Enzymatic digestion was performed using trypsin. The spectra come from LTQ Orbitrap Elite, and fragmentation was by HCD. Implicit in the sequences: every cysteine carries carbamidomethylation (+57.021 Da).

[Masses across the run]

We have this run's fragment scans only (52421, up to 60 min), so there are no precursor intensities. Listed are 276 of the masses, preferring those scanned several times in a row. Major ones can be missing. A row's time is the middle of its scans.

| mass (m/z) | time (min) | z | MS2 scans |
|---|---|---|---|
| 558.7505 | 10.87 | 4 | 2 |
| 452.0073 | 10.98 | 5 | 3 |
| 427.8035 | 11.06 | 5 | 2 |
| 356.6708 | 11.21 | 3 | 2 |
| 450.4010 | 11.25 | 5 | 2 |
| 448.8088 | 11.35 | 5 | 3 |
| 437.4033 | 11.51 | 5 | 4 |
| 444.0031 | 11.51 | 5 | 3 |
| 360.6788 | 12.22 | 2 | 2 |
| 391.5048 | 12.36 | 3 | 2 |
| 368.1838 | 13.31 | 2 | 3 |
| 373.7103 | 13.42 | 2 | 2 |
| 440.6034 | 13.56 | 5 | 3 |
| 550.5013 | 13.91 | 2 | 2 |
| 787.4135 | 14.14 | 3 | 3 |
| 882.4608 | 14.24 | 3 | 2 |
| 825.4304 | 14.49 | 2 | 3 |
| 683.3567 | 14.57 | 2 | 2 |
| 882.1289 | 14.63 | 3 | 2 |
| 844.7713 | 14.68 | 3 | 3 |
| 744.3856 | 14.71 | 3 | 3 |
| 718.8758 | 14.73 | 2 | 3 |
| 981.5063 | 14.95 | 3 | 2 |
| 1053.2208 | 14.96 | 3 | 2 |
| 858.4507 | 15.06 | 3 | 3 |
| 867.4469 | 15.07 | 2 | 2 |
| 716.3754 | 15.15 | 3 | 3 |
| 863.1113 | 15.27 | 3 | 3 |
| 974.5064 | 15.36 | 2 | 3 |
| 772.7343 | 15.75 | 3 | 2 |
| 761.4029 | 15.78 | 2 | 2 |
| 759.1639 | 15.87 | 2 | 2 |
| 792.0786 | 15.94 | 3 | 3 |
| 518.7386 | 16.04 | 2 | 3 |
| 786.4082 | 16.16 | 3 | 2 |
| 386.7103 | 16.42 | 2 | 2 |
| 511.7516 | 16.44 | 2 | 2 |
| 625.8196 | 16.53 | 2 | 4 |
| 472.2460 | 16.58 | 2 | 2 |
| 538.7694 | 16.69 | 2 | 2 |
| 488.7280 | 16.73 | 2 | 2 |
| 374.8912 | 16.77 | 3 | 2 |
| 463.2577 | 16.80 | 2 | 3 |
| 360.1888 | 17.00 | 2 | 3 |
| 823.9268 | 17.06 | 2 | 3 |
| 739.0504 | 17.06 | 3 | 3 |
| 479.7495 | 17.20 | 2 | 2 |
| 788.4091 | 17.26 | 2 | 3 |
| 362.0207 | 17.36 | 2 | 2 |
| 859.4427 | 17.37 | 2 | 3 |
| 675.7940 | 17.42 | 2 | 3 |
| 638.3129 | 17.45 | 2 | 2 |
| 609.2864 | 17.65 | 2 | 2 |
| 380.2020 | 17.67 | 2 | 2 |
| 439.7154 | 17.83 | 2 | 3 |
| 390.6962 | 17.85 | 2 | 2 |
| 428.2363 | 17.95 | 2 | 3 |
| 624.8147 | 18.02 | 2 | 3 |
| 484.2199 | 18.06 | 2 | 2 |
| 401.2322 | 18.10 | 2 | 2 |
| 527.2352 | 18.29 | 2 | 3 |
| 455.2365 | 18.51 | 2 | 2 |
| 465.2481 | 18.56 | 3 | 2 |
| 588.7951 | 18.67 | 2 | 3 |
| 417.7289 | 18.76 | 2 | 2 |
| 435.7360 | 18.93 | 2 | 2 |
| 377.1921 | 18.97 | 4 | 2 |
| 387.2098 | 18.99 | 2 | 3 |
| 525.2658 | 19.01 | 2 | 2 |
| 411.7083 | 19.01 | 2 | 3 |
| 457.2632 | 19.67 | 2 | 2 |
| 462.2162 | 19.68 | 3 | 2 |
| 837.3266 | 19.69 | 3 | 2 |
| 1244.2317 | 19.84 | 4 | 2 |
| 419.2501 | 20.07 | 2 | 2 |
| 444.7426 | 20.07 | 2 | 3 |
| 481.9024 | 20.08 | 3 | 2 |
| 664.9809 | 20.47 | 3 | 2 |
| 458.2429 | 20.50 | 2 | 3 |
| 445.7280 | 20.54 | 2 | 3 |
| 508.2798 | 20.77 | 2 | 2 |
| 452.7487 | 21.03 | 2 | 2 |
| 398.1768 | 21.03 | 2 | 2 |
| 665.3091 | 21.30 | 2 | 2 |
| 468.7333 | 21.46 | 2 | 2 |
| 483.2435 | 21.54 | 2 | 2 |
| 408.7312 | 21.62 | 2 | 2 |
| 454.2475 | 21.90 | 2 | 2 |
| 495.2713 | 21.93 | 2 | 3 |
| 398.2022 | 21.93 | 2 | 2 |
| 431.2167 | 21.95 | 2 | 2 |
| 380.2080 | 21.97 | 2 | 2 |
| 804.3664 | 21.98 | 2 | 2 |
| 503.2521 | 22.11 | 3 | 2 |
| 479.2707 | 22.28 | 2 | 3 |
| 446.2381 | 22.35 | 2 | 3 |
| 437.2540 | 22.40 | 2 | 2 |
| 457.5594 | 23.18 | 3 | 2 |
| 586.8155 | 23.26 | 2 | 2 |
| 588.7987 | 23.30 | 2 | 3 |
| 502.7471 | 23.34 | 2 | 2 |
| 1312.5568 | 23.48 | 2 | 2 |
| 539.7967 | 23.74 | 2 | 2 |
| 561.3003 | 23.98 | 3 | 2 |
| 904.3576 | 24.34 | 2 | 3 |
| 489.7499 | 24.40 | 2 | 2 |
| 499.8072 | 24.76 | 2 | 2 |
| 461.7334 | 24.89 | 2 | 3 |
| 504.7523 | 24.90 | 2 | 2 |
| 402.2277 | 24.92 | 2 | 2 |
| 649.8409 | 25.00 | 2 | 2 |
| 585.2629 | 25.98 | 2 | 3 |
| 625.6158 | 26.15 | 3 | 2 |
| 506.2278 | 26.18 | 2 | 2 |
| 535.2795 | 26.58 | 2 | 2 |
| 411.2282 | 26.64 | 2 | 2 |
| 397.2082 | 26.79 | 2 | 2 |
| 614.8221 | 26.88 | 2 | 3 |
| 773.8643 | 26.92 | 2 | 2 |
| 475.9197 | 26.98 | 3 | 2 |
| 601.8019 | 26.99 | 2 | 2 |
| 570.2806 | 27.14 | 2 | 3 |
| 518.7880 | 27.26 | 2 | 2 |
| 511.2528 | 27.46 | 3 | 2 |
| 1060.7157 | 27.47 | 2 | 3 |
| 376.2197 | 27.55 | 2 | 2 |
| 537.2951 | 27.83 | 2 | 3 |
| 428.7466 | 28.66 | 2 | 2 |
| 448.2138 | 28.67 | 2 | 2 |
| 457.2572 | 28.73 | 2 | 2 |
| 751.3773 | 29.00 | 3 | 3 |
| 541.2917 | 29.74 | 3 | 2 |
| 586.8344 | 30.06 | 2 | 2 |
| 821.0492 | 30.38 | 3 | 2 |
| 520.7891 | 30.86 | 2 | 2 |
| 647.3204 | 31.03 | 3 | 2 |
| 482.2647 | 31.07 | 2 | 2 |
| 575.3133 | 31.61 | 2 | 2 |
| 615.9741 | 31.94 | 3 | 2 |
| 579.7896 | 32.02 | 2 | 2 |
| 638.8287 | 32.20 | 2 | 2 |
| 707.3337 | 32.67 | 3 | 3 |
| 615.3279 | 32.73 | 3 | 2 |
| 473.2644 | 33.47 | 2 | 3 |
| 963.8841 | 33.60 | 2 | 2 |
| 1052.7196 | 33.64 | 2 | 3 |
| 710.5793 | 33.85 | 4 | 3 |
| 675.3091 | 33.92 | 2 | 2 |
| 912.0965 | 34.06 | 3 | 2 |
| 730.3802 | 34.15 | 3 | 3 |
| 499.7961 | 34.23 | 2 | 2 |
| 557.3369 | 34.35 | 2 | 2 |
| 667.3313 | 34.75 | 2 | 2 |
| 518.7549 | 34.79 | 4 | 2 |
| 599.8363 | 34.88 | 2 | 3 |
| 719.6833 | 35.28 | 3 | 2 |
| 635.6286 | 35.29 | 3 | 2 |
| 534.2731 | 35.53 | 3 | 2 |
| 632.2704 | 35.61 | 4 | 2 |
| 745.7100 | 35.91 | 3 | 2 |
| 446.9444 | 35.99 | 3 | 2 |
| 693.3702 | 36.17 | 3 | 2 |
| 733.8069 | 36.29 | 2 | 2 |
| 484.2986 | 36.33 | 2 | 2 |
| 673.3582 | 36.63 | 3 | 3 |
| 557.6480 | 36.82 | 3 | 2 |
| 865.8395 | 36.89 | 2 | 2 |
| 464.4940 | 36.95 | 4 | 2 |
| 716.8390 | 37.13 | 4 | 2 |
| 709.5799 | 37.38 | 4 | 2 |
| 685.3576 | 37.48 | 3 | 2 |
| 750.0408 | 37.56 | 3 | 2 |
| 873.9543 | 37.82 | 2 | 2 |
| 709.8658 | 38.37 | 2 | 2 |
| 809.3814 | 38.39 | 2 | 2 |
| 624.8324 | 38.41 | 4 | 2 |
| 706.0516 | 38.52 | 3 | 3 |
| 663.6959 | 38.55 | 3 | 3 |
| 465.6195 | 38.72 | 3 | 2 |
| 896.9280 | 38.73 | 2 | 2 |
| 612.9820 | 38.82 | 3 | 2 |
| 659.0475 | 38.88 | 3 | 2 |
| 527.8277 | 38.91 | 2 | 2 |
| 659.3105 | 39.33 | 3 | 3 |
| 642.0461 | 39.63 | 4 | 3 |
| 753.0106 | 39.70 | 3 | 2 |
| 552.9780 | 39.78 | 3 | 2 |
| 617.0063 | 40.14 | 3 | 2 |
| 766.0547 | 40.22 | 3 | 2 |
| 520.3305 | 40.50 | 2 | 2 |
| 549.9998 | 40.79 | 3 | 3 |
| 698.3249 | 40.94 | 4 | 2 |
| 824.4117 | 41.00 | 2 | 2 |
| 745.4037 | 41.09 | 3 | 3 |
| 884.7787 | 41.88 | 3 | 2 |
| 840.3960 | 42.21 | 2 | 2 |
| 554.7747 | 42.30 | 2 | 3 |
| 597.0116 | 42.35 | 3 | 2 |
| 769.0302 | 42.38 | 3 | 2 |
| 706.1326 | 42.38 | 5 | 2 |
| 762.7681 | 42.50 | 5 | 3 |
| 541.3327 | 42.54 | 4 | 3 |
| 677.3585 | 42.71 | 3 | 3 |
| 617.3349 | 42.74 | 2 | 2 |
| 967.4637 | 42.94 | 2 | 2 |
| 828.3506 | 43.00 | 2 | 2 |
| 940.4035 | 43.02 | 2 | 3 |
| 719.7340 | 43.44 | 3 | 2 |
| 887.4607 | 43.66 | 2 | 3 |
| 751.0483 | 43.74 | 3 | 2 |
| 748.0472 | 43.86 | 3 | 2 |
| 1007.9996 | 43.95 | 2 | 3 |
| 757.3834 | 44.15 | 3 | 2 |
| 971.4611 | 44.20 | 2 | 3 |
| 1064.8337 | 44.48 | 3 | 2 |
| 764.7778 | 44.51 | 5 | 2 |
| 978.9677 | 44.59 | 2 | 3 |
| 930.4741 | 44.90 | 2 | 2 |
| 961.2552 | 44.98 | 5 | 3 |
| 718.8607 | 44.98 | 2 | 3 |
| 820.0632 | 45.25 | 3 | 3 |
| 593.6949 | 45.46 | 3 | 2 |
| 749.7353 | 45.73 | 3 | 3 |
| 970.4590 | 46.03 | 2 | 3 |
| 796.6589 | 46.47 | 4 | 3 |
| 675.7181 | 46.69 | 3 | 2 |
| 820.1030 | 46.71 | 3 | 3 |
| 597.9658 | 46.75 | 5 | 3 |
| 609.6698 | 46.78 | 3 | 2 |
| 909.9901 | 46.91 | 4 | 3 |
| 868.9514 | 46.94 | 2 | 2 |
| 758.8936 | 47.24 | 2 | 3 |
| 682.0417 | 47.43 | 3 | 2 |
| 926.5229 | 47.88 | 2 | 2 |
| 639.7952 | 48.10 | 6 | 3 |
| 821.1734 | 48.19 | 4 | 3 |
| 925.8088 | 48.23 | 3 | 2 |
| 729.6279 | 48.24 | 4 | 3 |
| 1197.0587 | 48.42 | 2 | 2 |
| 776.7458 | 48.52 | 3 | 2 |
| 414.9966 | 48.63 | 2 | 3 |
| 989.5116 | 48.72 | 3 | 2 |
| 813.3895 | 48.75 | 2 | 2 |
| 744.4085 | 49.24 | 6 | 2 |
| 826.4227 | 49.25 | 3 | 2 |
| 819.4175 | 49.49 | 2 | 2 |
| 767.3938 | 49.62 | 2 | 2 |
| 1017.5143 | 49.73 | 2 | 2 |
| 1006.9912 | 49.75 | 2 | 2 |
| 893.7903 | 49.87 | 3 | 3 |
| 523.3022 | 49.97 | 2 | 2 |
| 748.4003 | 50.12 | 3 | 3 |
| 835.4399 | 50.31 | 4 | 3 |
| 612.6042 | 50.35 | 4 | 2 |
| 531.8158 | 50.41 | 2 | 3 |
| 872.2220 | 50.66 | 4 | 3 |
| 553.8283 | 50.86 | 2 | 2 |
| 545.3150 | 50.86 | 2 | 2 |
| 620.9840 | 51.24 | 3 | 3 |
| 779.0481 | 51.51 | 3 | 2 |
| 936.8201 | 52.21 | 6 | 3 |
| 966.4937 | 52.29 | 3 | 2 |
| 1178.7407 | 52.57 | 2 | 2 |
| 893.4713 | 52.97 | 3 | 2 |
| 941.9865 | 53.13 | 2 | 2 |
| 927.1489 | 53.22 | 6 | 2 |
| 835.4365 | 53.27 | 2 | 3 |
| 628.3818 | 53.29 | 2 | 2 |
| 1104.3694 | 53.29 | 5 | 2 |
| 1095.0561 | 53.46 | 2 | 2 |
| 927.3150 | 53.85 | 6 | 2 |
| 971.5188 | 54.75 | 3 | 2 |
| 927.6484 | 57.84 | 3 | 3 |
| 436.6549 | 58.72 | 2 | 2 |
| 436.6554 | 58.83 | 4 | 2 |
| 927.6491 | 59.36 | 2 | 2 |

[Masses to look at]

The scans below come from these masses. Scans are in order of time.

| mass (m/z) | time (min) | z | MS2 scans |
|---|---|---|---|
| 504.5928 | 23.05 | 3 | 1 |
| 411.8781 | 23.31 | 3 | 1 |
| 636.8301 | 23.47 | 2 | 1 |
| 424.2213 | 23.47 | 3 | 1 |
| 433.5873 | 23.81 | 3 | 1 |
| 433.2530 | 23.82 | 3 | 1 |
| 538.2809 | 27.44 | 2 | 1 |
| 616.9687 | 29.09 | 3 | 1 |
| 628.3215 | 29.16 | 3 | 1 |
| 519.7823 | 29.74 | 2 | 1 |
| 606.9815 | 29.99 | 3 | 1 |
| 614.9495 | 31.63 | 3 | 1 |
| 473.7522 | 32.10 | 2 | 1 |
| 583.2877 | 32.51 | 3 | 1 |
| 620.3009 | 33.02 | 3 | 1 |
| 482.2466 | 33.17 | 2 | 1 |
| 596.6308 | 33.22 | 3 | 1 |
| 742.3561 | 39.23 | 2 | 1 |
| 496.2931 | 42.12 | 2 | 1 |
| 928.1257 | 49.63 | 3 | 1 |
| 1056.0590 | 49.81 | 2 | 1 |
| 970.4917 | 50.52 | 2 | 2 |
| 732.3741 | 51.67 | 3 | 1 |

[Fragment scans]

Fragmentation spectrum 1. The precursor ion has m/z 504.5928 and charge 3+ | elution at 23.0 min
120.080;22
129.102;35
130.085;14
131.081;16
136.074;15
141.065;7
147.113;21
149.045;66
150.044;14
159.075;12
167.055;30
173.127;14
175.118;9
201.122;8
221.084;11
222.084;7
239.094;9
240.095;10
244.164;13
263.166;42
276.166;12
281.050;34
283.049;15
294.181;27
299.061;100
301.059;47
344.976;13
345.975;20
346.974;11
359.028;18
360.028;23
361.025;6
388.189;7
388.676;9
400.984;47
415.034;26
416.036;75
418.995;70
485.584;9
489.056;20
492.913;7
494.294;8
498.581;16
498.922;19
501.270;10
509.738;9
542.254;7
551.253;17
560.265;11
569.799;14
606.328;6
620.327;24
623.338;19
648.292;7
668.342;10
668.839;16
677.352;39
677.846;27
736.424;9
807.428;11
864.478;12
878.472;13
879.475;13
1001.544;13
Ions assigned:
m/z 677.35: y11++
m/z 129.10: y1-H2O
m/z 294.18: y2
m/z 620.33: y10++
m/z 120.08: Imm-F
m/z 147.11: y1
m/z 498.92: precursor-NH3+++
m/z 623.34: y5
m/z 551.25: b10-H2O++
m/z 498.58: precursor-H2O+++
m/z 131.08: a2
m/z 668.84: y11-NH3++
m/z 130.09: y1-NH3
m/z 569.80: y9++
m/z 1001.54: y8
m/z 159.08: b2
m/z 864.48: y7
m/z 560.27: b10++
m/z 501.27: y8++
m/z 668.34: y11-H2O++
m/z 736.42: y6
m/z 485.58: y12+++
m/z 388.68: b7++
m/z 509.74: b9++
m/z 494.29: y4
m/z 141.07: b2-H2O
m/z 648.29: b6
Best hit: GTNTHHQIETVFK
Assignment confidence: 90%

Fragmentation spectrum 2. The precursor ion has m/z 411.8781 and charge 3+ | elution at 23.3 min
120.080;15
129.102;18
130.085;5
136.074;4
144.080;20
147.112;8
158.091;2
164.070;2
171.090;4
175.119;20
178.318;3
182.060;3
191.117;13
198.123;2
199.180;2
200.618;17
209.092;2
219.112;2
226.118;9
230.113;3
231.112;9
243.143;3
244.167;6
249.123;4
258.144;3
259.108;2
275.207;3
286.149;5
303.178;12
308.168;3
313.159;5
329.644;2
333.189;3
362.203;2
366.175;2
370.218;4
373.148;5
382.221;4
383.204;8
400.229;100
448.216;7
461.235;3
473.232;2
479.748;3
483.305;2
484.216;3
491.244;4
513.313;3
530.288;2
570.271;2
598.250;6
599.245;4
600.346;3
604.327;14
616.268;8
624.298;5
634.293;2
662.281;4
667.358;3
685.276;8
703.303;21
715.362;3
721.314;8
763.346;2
Ions assigned:
m/z 400.23: y3
m/z 703.30: b6-H2O
m/z 175.12: y1
m/z 200.62: y3++
m/z 120.08: Imm-F
m/z 303.18: y2
m/z 226.12: PQ internal
m/z 616.27: b5-H2O
m/z 383.20: y3-NH3
m/z 721.31: b6
m/z 286.15: y2-NH3
m/z 373.15: b3-H2O
m/z 249.12: a2
m/z 382.22: y3-H2O
m/z 600.35: y5
m/z 513.31: y4
m/z 243.14: NK internal
m/z 198.12: PQ-CO internal
m/z 158.09: y1-NH3
m/z 259.11: b2-H2O
Best hit: EFNKDSLPQR
Assignment confidence: 99%

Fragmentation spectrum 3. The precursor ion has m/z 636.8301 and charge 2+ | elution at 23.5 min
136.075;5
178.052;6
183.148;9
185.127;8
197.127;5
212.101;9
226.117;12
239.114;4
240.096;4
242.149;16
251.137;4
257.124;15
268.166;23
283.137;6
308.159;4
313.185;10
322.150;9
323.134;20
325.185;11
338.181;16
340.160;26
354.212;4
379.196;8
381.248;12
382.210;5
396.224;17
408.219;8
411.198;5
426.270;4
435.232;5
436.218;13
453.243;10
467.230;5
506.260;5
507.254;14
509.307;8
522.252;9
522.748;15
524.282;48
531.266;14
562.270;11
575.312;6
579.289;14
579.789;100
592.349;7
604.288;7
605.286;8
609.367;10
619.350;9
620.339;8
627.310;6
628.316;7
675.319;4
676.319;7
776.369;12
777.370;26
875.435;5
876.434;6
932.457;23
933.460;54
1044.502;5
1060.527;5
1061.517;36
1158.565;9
Ions assigned:
m/z 579.79: y10++ isotope
m/z 933.46: y8 isotope
m/z 777.37: y6 isotope
m/z 932.46: y8
m/z 396.22: b4
m/z 338.18: y2
m/z 522.75: y9-NH3++ isotope
m/z 579.29: y10++
m/z 776.37: y6
m/z 522.25: y9-NH3++
m/z 183.15: a2
m/z 605.29: y4 isotope
m/z 379.20: b4-NH3
m/z 676.32: y5 isotope
m/z 604.29: y4
m/z 627.31: precursor-NH3++
m/z 876.43: y7 isotope
m/z 875.44: y7
m/z 467.23: y3
m/z 1060.53: y9
m/z 136.08: Imm-Y
m/z 675.32: y5
Best hit: LPQGVTAHEYR with an M+2 precursor
Assignment confidence: 99%

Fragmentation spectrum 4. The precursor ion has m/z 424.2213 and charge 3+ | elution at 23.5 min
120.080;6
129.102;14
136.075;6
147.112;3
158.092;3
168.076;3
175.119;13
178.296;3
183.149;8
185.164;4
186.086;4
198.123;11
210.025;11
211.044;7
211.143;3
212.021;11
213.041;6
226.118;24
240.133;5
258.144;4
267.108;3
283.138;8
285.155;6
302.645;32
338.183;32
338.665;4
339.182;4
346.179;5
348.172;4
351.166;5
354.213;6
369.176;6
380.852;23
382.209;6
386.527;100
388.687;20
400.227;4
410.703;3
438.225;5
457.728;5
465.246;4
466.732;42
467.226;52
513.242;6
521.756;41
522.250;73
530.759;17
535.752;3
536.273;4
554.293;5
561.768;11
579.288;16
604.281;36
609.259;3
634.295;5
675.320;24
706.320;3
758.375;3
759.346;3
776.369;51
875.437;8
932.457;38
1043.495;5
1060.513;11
Ions assigned:
m/z 386.53: y10+++
m/z 522.25: y9-NH3++
m/z 467.23: y3
m/z 776.37: y6
m/z 466.73: y8++
m/z 521.76: y9-H2O++
m/z 932.46: y8
m/z 604.28: y4
m/z 302.65: y4++
m/z 338.18: y2
m/z 226.12: PQ internal
m/z 675.32: y5
m/z 388.69: y6++
m/z 530.76: y9++
m/z 579.29: y10++
m/z 175.12: y1
m/z 198.12: PQ-CO internal
m/z 1060.51: y9
m/z 183.15: a2
m/z 875.44: y7
m/z 283.14: PQG internal
m/z 136.08: Imm-Y
m/z 285.16: QGV internal
m/z 382.21: PQGV internal
m/z 438.23: y7++
m/z 457.73: y8-H2O++
m/z 1043.50: y9-NH3
m/z 554.29: PQGVTA internal
m/z 240.13: GVT-H2O internal
m/z 258.14: GVT internal
m/z 186.09: QG internal
m/z 211.14: b2
m/z 158.09: y1-NH3
m/z 267.11: HE internal
m/z 759.35: y6-NH3
Best hit: LPQGVTAHEYR
Assignment confidence: 99%

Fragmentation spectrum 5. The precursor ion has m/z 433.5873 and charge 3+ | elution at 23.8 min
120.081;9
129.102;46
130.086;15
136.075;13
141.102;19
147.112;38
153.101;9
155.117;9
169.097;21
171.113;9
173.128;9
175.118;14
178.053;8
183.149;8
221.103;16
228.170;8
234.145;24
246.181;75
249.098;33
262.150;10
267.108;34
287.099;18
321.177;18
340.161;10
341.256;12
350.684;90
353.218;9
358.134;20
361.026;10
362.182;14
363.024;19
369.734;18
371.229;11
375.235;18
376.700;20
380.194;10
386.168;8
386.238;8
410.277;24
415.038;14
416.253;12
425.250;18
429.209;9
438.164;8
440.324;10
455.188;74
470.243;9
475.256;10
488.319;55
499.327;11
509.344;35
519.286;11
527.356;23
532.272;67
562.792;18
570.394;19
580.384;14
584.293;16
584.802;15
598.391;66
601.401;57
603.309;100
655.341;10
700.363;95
Ions assigned:
m/z 603.31: y6
m/z 700.36: y7
m/z 350.68: y7++
m/z 246.18: y2
m/z 455.19: PAGND internal
m/z 532.27: y5
m/z 598.39: b6
m/z 129.10: y1-H2O
m/z 147.11: y1
m/z 509.34: b5-H2O
m/z 527.36: b5
m/z 169.10: AP internal
m/z 358.13: AGND internal
m/z 141.10: AP-CO internal
m/z 570.39: a6
m/z 287.10: GND internal
m/z 375.24: b8-NH3++
m/z 130.09: y1-NH3
m/z 580.38: b6-H2O
m/z 341.26: b3
m/z 371.23: LVSA internal
m/z 440.32: b4
m/z 340.16: PAGN internal
m/z 470.24: y10-H2O++
m/z 228.17: b2
m/z 386.17: GNDV internal
Best hit: KVLVSAPAGNDVK with an M+1 precursor
Assignment confidence: 99%

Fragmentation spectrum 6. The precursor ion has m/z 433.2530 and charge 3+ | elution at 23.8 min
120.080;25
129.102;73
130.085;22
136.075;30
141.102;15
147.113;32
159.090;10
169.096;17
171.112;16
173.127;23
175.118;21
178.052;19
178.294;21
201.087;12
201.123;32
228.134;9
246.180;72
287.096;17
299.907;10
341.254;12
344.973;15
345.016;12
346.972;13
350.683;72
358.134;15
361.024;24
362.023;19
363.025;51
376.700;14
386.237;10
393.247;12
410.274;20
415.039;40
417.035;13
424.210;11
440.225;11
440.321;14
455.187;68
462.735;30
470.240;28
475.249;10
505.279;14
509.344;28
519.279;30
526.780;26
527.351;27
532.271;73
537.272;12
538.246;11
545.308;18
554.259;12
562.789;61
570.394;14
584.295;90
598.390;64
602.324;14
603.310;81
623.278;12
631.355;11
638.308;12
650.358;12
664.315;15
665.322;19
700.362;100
Ions assigned:
m/z 700.36: y7
m/z 603.31: y6
m/z 129.10: y1-H2O
m/z 532.27: y5
m/z 350.68: y7++
m/z 246.18: y2
m/z 455.19: PAGND internal
m/z 598.39: b6
m/z 147.11: y1
m/z 509.34: b5-H2O
m/z 527.35: b5
m/z 130.09: y1-NH3
m/z 287.10: GND internal
m/z 358.13: AGND internal
m/z 440.32: b4
m/z 570.39: a6
m/z 554.26: PAGNDV internal
m/z 341.25: b3
m/z 475.25: y4
Best hit: KVLVSAPAGNDVK
Assignment confidence: 99%

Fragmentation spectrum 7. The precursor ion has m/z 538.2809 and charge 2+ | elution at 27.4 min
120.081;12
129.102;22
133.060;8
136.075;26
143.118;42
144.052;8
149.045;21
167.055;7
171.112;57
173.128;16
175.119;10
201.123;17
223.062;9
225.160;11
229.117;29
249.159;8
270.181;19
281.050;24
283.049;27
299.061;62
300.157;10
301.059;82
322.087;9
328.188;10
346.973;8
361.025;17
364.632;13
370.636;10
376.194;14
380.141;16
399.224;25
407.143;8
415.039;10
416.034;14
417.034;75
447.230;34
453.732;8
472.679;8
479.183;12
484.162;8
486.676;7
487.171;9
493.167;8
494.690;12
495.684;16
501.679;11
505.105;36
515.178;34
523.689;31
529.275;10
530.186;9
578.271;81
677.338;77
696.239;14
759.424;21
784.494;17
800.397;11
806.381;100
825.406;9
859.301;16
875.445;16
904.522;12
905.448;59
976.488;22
Ions assigned:
m/z 806.38: y7
m/z 578.27: y5
m/z 677.34: y6
m/z 905.45: y8
m/z 171.11: b2
m/z 143.12: a2
m/z 447.23: y4
m/z 399.22: b4
m/z 976.49: y9
m/z 270.18: b3
m/z 376.19: y3
m/z 175.12: y1
m/z 300.16: AVE internal
m/z 529.28: precursor-H2O++
m/z 328.19: VEV internal
Best hit: VAVEVMASNR
Assignment confidence: 99%

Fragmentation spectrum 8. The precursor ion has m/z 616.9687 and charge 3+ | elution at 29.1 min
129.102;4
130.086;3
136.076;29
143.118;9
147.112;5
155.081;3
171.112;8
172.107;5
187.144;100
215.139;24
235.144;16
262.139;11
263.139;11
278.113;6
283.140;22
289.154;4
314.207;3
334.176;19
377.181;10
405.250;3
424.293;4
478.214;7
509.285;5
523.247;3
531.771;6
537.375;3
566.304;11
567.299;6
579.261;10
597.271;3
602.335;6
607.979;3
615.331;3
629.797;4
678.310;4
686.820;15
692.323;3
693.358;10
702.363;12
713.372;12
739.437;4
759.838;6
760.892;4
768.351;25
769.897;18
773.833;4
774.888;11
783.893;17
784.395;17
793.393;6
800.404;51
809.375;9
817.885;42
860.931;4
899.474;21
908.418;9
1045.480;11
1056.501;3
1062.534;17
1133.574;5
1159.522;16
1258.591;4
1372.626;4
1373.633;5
Ions assigned:
m/z 187.14: a2
m/z 817.89: y14++
m/z 136.08: Imm-Y
m/z 768.35: y13++
m/z 215.14: b2
m/z 1159.52: y10
m/z 235.14: VY-CO internal
m/z 686.82: y12++
m/z 1045.48: y9
m/z 262.14: y2
m/z 263.14: VY internal
m/z 377.18: VYN internal
m/z 579.26: y5
m/z 809.38: y14-NH3++
m/z 908.42: y8
m/z 478.21: y4
m/z 278.11: YN internal
m/z 759.84: y13-NH3++
m/z 793.39: y7
m/z 147.11: y1
m/z 1373.63: y12 isotope
m/z 1372.63: y12
m/z 129.10: y1-H2O
m/z 629.80: y11++
m/z 1258.59: y11
m/z 678.31: y12-NH3++
m/z 1056.50: b9
m/z 314.21: b3
m/z 523.25: y9++
m/z 130.09: y1-NH3
Best hit: TIVYNVNHDTITSEDK
Assignment confidence: 99%

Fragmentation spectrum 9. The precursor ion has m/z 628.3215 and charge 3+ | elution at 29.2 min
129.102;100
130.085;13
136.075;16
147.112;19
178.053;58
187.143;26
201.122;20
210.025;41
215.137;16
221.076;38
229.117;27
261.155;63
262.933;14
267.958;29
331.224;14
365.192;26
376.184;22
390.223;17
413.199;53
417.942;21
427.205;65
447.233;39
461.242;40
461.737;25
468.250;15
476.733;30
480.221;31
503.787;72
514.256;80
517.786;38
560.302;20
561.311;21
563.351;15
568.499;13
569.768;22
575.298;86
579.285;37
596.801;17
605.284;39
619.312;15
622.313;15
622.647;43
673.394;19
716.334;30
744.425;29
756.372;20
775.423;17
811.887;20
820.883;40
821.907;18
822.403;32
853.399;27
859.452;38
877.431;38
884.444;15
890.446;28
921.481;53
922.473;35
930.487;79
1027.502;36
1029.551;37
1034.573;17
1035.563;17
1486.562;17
Ions assigned:
m/z 129.10: y1-H2O
m/z 575.30: y12-NH3++
m/z 930.49: y10
m/z 427.21: b7++
m/z 261.16: y3
m/z 622.65: precursor-NH3+++ isotope
m/z 820.88: y16++
m/z 605.28: b11++
m/z 877.43: y17++
m/z 859.45: y9
m/z 1029.55: y11
m/z 476.73: b8++
m/z 716.33: b6
m/z 744.43: y8
m/z 853.40: b7
m/z 365.19: QHV internal
m/z 569.77: b10++
m/z 376.18: y4
m/z 811.89: y16-H2O++
m/z 560.30: y6
m/z 756.37: y15++
m/z 147.11: y1
m/z 673.39: y7
m/z 622.31: precursor-NH3+++
m/z 130.09: y1-NH3
Best hit: KLEGCQHVADAIIADGGK with an M+1 precursor
Assignment confidence: 99%

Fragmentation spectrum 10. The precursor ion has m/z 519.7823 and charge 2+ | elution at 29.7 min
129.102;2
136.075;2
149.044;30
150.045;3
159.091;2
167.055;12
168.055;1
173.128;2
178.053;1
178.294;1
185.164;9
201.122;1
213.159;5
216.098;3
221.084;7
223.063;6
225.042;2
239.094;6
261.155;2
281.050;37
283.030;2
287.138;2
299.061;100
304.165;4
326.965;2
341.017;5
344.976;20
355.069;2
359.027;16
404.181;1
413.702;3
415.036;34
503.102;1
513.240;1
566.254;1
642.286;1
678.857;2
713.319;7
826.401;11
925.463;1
Ions assigned:
m/z 826.40: y7
m/z 185.16: a2
m/z 713.32: y6
m/z 213.16: b2
m/z 413.70: y7++
m/z 261.16: y2
m/z 129.10: y1-H2O
m/z 513.24: y4
m/z 925.46: y8
m/z 642.29: y5
Best hit: LVIAEHDNK
Assignment confidence: 90%

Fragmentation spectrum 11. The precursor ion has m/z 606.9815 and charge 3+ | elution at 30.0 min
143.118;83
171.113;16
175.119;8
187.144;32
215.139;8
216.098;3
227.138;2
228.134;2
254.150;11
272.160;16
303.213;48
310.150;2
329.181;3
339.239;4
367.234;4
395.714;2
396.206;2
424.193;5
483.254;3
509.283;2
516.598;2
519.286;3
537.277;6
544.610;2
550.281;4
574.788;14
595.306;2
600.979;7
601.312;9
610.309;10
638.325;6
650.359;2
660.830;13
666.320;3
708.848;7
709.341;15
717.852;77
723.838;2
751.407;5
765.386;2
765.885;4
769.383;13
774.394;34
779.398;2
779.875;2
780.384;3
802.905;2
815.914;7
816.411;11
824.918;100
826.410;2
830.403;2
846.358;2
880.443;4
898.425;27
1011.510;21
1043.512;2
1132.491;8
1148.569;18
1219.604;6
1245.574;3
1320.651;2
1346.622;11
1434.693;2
Ions assigned:
m/z 824.92: y14++
m/z 143.12: a2
m/z 717.85: y12++
m/z 303.21: y2
m/z 774.39: y13++
m/z 187.14: IT-CO internal
m/z 898.43: y7
m/z 1011.51: y8
m/z 1148.57: y9
m/z 171.11: b2
m/z 272.16: b3
m/z 709.34: y12-NH3++
m/z 574.79: y9++
m/z 660.83: y11++
m/z 769.38: y6
m/z 816.41: y14-NH3++
m/z 254.15: b3-H2O
m/z 610.31: y10++
m/z 601.31: precursor-NH3+++
m/z 215.14: IT internal
m/z 175.12: y1
m/z 600.98: precursor-H2O+++
m/z 815.91: y14-H2O++
m/z 708.85: y12-H2O++
m/z 1219.60: y10
m/z 424.19: NTAH internal
m/z 550.28: y14+++
m/z 765.89: y13-NH3++
m/z 367.23: b4-H2O
m/z 329.18: TIN internal
m/z 216.10: NT internal
m/z 519.29: y4
m/z 1320.65: y11
m/z 1434.69: y12
m/z 228.13: IN internal
m/z 765.39: y13-H2O++
m/z 395.71: b8-H2O++
m/z 516.60: y13+++
m/z 310.15: TAH internal
m/z 396.21: b8-NH3++
Best hit: GITINTAHIEYSTDKR
Assignment confidence: 99%

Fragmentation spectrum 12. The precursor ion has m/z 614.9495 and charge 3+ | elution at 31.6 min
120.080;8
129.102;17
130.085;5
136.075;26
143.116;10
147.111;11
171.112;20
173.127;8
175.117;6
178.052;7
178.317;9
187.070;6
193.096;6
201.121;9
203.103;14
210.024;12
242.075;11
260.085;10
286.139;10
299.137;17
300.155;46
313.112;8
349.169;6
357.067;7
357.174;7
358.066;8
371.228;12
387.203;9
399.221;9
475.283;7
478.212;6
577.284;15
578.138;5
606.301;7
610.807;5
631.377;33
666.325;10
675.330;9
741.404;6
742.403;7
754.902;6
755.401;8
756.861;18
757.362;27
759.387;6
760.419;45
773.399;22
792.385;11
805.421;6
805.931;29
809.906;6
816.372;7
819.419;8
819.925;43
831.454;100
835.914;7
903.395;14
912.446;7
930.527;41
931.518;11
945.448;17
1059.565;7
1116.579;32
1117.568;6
Ions assigned:
m/z 757.36: y13++ isotope
m/z 136.08: Imm-Y
m/z 773.40: y7
m/z 756.86: y13++
m/z 129.10: y1-H2O
m/z 945.45: y9
m/z 577.28: y5
m/z 242.08: b3-H2O
m/z 792.39: y14++
m/z 147.11: y1
m/z 260.09: b3
m/z 666.33: y12-H2O++
m/z 675.33: y12++
m/z 387.20: y7++
m/z 120.08: Imm-F
m/z 755.40: y7-H2O
m/z 313.11: b4-H2O
m/z 478.21: y4
m/z 349.17: y3
m/z 130.09: y1-NH3
m/z 610.81: y11++
Best hit: DGSAYEFKGDPVVESDK
Assignment confidence: 99%

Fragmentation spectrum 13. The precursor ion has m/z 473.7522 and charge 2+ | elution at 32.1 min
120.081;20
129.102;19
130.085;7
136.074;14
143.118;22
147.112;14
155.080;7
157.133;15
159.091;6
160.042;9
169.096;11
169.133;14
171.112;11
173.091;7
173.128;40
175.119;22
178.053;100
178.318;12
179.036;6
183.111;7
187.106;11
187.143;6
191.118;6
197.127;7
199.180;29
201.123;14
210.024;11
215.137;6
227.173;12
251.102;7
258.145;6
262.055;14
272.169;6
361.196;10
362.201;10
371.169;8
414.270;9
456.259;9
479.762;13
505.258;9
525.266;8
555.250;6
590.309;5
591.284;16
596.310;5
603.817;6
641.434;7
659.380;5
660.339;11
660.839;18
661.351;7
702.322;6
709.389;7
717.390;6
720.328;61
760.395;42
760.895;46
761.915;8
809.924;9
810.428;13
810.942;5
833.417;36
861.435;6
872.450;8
Ions assigned:
m/z 720.33: y5
m/z 833.42: y6
m/z 199.18: a2
m/z 175.12: y1
m/z 591.28: y4
m/z 227.17: b2
m/z 361.20: y2
m/z 702.32: y5-H2O
m/z 159.09: Imm-W
Best hit: ILETEWR
Assignment confidence: 95%
Apparently also in the isolation window: VDPVHYAIYSQK (3+), giving y1 147.11, y3 362.20, y4 525.27, y6 709.39, y7 872.45

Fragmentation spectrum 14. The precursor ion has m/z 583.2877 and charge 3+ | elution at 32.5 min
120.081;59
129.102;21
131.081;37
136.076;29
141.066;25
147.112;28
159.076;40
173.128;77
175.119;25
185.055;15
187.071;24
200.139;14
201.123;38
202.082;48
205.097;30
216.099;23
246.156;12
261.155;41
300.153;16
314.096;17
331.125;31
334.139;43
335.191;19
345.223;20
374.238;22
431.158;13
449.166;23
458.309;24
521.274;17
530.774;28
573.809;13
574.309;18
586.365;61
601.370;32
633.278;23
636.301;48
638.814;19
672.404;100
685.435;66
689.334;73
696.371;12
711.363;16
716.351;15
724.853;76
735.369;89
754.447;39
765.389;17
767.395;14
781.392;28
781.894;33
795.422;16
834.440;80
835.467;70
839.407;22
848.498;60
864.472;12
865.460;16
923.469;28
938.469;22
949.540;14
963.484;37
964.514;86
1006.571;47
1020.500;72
Ions assigned:
m/z 724.85: y13++
m/z 689.33: y12++
m/z 120.08: Imm-F
m/z 159.08: a2
m/z 781.89: y14++ isotope
m/z 530.77: y9++
m/z 781.39: y14++
m/z 147.11: y1
m/z 923.47: y8
m/z 187.07: b2
m/z 129.10: y1-H2O
m/z 638.81: y11++
m/z 335.19: y3
m/z 300.15: b3
m/z 795.42: y7
Best hit: ADLATSEHQFDVVSTK
Assignment confidence: 99%

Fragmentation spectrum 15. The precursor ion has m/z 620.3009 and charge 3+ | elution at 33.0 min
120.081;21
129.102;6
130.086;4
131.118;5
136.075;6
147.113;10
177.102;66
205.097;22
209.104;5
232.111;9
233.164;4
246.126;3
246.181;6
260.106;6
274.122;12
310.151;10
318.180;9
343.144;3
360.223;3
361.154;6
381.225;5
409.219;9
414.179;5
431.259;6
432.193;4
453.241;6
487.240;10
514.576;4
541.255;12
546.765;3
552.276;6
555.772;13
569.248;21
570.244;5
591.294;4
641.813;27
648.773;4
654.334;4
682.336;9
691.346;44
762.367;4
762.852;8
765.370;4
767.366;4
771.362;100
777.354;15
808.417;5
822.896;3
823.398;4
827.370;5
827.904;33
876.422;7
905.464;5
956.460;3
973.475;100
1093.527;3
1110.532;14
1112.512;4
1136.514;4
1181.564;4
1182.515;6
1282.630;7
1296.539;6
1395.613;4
Ions assigned:
m/z 973.48: y9
m/z 771.36: y14++
m/z 177.10: a2
m/z 691.35: y13++
m/z 827.90: y15++
m/z 641.81: y12++
m/z 205.10: b2
m/z 120.08: Imm-F
m/z 777.35: y7
m/z 1110.53: y10
m/z 555.77: y10++
m/z 274.12: IC internal
m/z 487.24: y9++
m/z 147.11: y1
m/z 310.15: TAH internal
m/z 318.18: b3
m/z 682.34: y13-H2O++
m/z 409.22: VTAH internal
m/z 232.11: CV-CO internal
m/z 762.85: y14-NH3++
m/z 876.42: y8
m/z 129.10: y1-H2O
m/z 361.15: CVT internal
m/z 246.18: y2
m/z 260.11: CV internal
m/z 431.26: y4
m/z 414.18: PVGC internal
m/z 209.10: AH internal
m/z 130.09: y1-NH3
m/z 1181.56: y11
m/z 591.29: y11++
m/z 432.19: CVTA internal
m/z 514.58: y14+++
m/z 546.77: y10-H2O++
m/z 246.13: IC-CO internal
m/z 343.14: CVT-H2O internal
m/z 360.22: y3
Best hit: GFICVTAHPVGCEANVK
Assignment confidence: 99%

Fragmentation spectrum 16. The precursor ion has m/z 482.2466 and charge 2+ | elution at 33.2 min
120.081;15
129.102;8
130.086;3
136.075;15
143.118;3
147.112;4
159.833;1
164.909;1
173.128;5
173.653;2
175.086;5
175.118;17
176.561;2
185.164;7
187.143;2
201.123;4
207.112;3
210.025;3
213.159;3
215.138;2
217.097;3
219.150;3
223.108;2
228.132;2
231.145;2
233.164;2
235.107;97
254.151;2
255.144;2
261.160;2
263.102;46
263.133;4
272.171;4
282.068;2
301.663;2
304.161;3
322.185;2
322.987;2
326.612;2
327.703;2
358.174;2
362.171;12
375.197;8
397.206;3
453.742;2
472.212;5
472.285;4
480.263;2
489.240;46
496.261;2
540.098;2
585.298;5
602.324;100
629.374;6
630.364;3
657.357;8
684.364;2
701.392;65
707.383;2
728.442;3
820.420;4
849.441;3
Ions assigned:
m/z 602.32: y5
m/z 235.11: a2
m/z 701.39: y6
m/z 489.24: y4
m/z 263.10: b2
m/z 175.12: y1
m/z 120.08: Imm-F
m/z 362.17: b3
m/z 375.20: y3
m/z 185.16: VL-CO internal
m/z 585.30: y5-NH3
m/z 472.21: y4-NH3
m/z 304.16: y2
m/z 213.16: VL internal
m/z 358.17: y3-NH3
m/z 684.36: y6-NH3
m/z 228.13: LN internal
m/z 301.66: y5++
Best hit: DFVLNAER
Assignment confidence: 99%

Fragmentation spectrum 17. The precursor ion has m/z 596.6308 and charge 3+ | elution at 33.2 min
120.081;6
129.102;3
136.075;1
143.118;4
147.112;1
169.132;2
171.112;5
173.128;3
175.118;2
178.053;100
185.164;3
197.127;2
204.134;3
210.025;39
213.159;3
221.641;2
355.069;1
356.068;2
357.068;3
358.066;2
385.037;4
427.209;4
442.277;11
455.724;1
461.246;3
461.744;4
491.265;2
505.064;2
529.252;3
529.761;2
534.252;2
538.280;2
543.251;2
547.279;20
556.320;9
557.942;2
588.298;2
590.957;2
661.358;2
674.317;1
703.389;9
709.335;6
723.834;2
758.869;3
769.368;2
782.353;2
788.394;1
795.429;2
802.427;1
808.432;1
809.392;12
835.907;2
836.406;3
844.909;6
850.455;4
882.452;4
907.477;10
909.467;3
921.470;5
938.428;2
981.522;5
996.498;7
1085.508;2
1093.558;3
Ions assigned:
m/z 442.28: y4
m/z 907.48: y8
m/z 556.32: y5
m/z 703.39: y6
m/z 120.08: Imm-F
m/z 850.46: y7
m/z 175.12: y1
m/z 938.43: b9
m/z 590.96: precursor-NH3+++
m/z 782.35: b7
m/z 543.25: b10++
m/z 221.64: y4++
m/z 534.25: b10-H2O++
m/z 1085.51: b10
m/z 808.43: y14++
Best hit: DGSHKEQVGFFNPVAR
Assignment confidence: 99%

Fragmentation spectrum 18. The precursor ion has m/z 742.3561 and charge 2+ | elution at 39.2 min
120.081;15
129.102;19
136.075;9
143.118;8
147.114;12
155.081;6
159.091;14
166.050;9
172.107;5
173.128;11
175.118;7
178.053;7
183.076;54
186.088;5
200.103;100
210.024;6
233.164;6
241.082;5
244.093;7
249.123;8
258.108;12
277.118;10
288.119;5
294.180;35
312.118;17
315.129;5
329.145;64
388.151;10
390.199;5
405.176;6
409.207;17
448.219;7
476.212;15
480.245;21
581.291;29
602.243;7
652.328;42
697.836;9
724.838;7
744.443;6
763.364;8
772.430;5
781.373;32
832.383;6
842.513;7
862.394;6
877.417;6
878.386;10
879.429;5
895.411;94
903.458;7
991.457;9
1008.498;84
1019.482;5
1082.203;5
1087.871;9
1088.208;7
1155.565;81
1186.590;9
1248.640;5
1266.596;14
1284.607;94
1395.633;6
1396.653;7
Ions assigned:
m/z 200.10: b2
m/z 895.41: y8
m/z 1284.61: y11
m/z 1008.50: y9
m/z 1155.57: y10
m/z 329.15: b3
m/z 183.08: b2-NH3
m/z 652.33: y6
m/z 294.18: y2
m/z 781.37: y7
m/z 581.29: y5
m/z 480.25: y4
m/z 129.10: y1-H2O
m/z 409.21: y3
m/z 312.12: b3-NH3
m/z 476.21: b4
m/z 120.08: Imm-F
m/z 1266.60: y11-H2O
m/z 258.11: QE internal
m/z 147.11: y1
m/z 878.39: y8-NH3
m/z 277.12: EF internal
m/z 697.84: y12-H2O++
m/z 249.12: EF-CO internal
m/z 763.36: y7-H2O
m/z 448.22: a4
m/z 244.09: NE internal
m/z 405.18: QEF internal
m/z 1395.63: y12-NH3
m/z 832.38: b7
m/z 390.20: EFL internal
m/z 315.13: NEA internal
m/z 172.11: a2
m/z 288.12: TAD internal
Best hit: AQEFLNEATADFK
Assignment confidence: 99%

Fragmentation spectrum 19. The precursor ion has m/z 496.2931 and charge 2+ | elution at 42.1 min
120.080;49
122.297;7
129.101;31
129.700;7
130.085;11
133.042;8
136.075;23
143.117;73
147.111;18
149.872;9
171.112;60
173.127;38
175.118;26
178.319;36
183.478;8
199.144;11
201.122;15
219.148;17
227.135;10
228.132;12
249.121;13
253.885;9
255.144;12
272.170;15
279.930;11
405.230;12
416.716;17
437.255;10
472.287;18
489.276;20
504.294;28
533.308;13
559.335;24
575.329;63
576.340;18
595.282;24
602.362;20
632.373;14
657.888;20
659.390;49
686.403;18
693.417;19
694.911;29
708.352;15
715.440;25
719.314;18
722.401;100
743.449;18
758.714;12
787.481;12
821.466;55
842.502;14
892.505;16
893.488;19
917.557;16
Ions assigned:
m/z 722.40: y6
m/z 143.12: a2
m/z 575.33: y5
m/z 171.11: b2
m/z 821.47: y7
m/z 120.08: Imm-F
m/z 504.29: y4
m/z 175.12: y1
m/z 892.51: y8
m/z 405.23: y3
Best hit: VAVFAVMVR
Assignment confidence: 90%

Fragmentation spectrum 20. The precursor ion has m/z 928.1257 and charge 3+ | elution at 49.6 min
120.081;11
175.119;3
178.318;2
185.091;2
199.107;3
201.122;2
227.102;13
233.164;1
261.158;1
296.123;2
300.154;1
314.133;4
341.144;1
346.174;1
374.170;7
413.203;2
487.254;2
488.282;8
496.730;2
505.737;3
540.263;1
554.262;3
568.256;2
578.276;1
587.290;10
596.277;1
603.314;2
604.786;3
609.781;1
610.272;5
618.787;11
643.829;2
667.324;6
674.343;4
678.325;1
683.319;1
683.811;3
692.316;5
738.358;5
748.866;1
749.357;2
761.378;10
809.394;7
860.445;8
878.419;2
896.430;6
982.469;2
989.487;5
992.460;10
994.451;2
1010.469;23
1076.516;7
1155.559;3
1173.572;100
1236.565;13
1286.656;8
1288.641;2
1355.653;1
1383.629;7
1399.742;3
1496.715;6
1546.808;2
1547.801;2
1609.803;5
Ions assigned:
m/z 1173.57: y11
m/z 1010.47: b10
m/z 1236.57: b12
m/z 227.10: PE internal
m/z 618.79: b12++
m/z 120.08: Imm-F
m/z 761.38: y7
m/z 587.29: y11++
m/z 992.46: b10-H2O
m/z 1286.66: y12
m/z 488.28: y4
m/z 860.45: y8
m/z 1383.63: b13
m/z 809.39: b8
m/z 1076.52: y10
m/z 374.17: PEF internal
m/z 1496.72: b14
m/z 896.43: b9
m/z 667.32: b6
m/z 692.32: b13++
m/z 1609.80: b15
m/z 738.36: b7
m/z 989.49: y9
m/z 610.27: b12-NH3++
m/z 314.13: PSE internal
m/z 674.34: y6
m/z 1155.56: y11-H2O
m/z 199.11: PE-CO internal
m/z 554.26: b11++
m/z 1399.74: y13
m/z 175.12: y1
m/z 683.81: b13-NH3++
m/z 505.74: b10++
m/z 878.42: b9-H2O
m/z 568.26: b5
m/z 603.31: y5
m/z 413.20: PSEV internal
m/z 982.47: a10
m/z 201.12: a2
m/z 1547.80: y14 isotope
m/z 185.09: PS internal
m/z 1546.81: y14
m/z 296.12: PSE-H2O internal
m/z 643.83: y12++
m/z 487.25: PEFL internal
m/z 496.73: b10-H2O++
m/z 748.87: b14++
m/z 683.32: b13-H2O++
m/z 261.16: FL internal
m/z 300.15: b3
m/z 233.16: FL-CO internal
m/z 609.78: b12-H2O++
m/z 540.26: a5
m/z 341.14: NPE internal
Best hit: DIAMHVAASNPEFLLPSEVSADAIER
Assignment confidence: 99%

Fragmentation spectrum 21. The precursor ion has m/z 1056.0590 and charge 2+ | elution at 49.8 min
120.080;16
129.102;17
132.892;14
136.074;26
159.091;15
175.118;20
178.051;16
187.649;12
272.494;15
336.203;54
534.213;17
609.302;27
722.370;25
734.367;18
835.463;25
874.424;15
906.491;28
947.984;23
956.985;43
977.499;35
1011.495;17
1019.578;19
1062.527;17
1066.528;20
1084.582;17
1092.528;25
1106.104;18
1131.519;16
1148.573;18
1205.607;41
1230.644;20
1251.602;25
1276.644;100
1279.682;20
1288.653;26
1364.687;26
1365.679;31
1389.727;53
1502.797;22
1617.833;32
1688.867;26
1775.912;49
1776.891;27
Ions assigned:
m/z 1276.64: y12
m/z 336.20: b3
m/z 1389.73: y13
m/z 1775.91: y17
m/z 956.99: y18++
m/z 1205.61: y11
m/z 977.50: y9
m/z 1617.83: y15
m/z 906.49: b9
m/z 609.30: b6
m/z 1688.87: y16
m/z 835.46: b8
m/z 722.37: b7
m/z 1092.53: y10
m/z 947.98: y18-H2O++
m/z 1502.80: y14
m/z 175.12: y1
m/z 1019.58: b10
m/z 120.08: Imm-F
Best hit: VVHSADLIALDAVEEGGIFR
Assignment confidence: 99%

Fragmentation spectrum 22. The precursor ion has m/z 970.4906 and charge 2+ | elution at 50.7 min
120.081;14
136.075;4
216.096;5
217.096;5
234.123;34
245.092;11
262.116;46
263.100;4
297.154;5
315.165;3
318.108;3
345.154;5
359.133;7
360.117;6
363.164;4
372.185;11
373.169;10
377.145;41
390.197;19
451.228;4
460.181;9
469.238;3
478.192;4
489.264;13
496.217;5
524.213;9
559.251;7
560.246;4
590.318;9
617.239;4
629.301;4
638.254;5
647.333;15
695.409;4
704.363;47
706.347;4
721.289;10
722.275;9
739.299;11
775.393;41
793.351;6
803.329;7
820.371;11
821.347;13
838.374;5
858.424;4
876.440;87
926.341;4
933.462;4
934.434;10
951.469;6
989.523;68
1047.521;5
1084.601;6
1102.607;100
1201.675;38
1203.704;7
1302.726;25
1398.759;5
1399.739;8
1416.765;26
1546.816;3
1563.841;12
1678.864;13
Ions assigned:
m/z 1102.61: y11
m/z 876.44: y9
m/z 989.52: y10
m/z 704.36: y7
m/z 262.12: b2
m/z 775.39: y8
m/z 377.15: b3
m/z 1201.68: y12
m/z 234.12: a2
m/z 1416.77: y14
m/z 1302.73: y13
m/z 390.20: y3
m/z 647.33: y6
m/z 120.08: Imm-F
m/z 489.26: y4
m/z 821.35: b7-NH3
m/z 1563.84: y15
m/z 245.09: b2-NH3
m/z 372.19: y3-H2O
m/z 739.30: b6
m/z 934.43: b8-NH3
m/z 373.17: y3-NH3
m/z 721.29: b6-H2O
m/z 722.28: b6-NH3
m/z 524.21: b4
m/z 590.32: y5
m/z 1399.74: y14-NH3
m/z 359.13: b3-H2O
m/z 1084.60: y11-H2O
m/z 360.12: b3-NH3
m/z 638.25: b5
m/z 216.10: NT internal
m/z 838.37: b7
m/z 1398.76: y14-H2O
m/z 345.15: FNT-H2O internal
m/z 496.22: a4
m/z 297.15: NTV-H2O internal
m/z 1047.52: b9-NH3
m/z 858.42: y9-H2O
m/z 263.10: FD internal
m/z 478.19: DFNT internal
m/z 363.16: FNT internal
m/z 1546.82: y15-NH3
m/z 315.17: NTV internal
Best hit: NFDFNTVLLTAGGTVQDK
Assignment confidence: 99%

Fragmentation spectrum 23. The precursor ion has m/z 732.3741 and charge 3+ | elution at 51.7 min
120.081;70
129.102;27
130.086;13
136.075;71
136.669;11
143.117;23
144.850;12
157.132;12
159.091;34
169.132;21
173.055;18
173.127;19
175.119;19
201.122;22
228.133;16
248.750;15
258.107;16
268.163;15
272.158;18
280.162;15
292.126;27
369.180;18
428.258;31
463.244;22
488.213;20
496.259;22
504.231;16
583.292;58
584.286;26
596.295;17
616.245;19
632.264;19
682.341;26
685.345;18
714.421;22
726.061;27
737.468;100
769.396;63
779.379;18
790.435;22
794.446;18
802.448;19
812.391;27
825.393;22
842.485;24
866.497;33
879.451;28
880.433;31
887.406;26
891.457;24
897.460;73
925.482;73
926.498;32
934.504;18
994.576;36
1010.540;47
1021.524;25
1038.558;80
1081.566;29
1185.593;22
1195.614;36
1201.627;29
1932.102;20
Ions assigned:
m/z 897.46: y8
m/z 769.40: y7
m/z 583.29: y5
m/z 1010.54: y9
m/z 1195.61: y11
m/z 880.43: y8-NH3
m/z 1081.57: y10
m/z 879.45: y8-H2O
m/z 887.41: b10
m/z 790.44: y15++
m/z 1185.59: b13
m/z 496.26: y4
m/z 175.12: y1
m/z 272.16: GLT internal
m/z 173.06: b2
m/z 228.13: GGL internal
Best hit: N(+0.98)GTDGGLTVAINALQSVSSPHR
Assignment confidence: 95%

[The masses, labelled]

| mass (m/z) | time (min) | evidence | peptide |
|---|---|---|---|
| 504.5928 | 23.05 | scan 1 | GTNTHHQIETVFK |
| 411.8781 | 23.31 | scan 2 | EFNKDSLPQR |
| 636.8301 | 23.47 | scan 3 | LPQGVTAHEYR with an M+2 precursor |
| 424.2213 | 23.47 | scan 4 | LPQGVTAHEYR |
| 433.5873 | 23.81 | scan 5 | KVLVSAPAGNDVK with an M+1 precursor |
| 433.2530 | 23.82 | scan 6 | KVLVSAPAGNDVK |
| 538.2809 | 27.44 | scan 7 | VAVEVMASNR |
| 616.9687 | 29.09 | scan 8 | TIVYNVNHDTITSEDK |
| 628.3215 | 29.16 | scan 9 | KLEGCQHVADAIIADGGK with an M+1 precursor |
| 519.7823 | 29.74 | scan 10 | LVIAEHDNK |
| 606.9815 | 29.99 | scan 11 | GITINTAHIEYSTDKR |
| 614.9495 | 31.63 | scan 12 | DGSAYEFKGDPVVESDK |
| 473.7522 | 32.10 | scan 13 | ILETEWR |
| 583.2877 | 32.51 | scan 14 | ADLATSEHQFDVVSTK |
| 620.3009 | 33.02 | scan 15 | GFICVTAHPVGCEANVK |
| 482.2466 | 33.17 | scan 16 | DFVLNAER |
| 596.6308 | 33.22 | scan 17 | DGSHKEQVGFFNPVAR |
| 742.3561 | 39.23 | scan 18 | AQEFLNEATADFK |
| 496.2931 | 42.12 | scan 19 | VAVFAVMVR |
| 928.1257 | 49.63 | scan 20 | DIAMHVAASNPEFLLPSEVSADAIER |
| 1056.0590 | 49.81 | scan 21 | VVHSADLIALDAVEEGGIFR |
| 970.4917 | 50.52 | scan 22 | NFDFNTVLLTAGGTVQDK |
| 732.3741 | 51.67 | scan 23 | N(+0.98)GTDGGLTVAINALQSVSSPHR |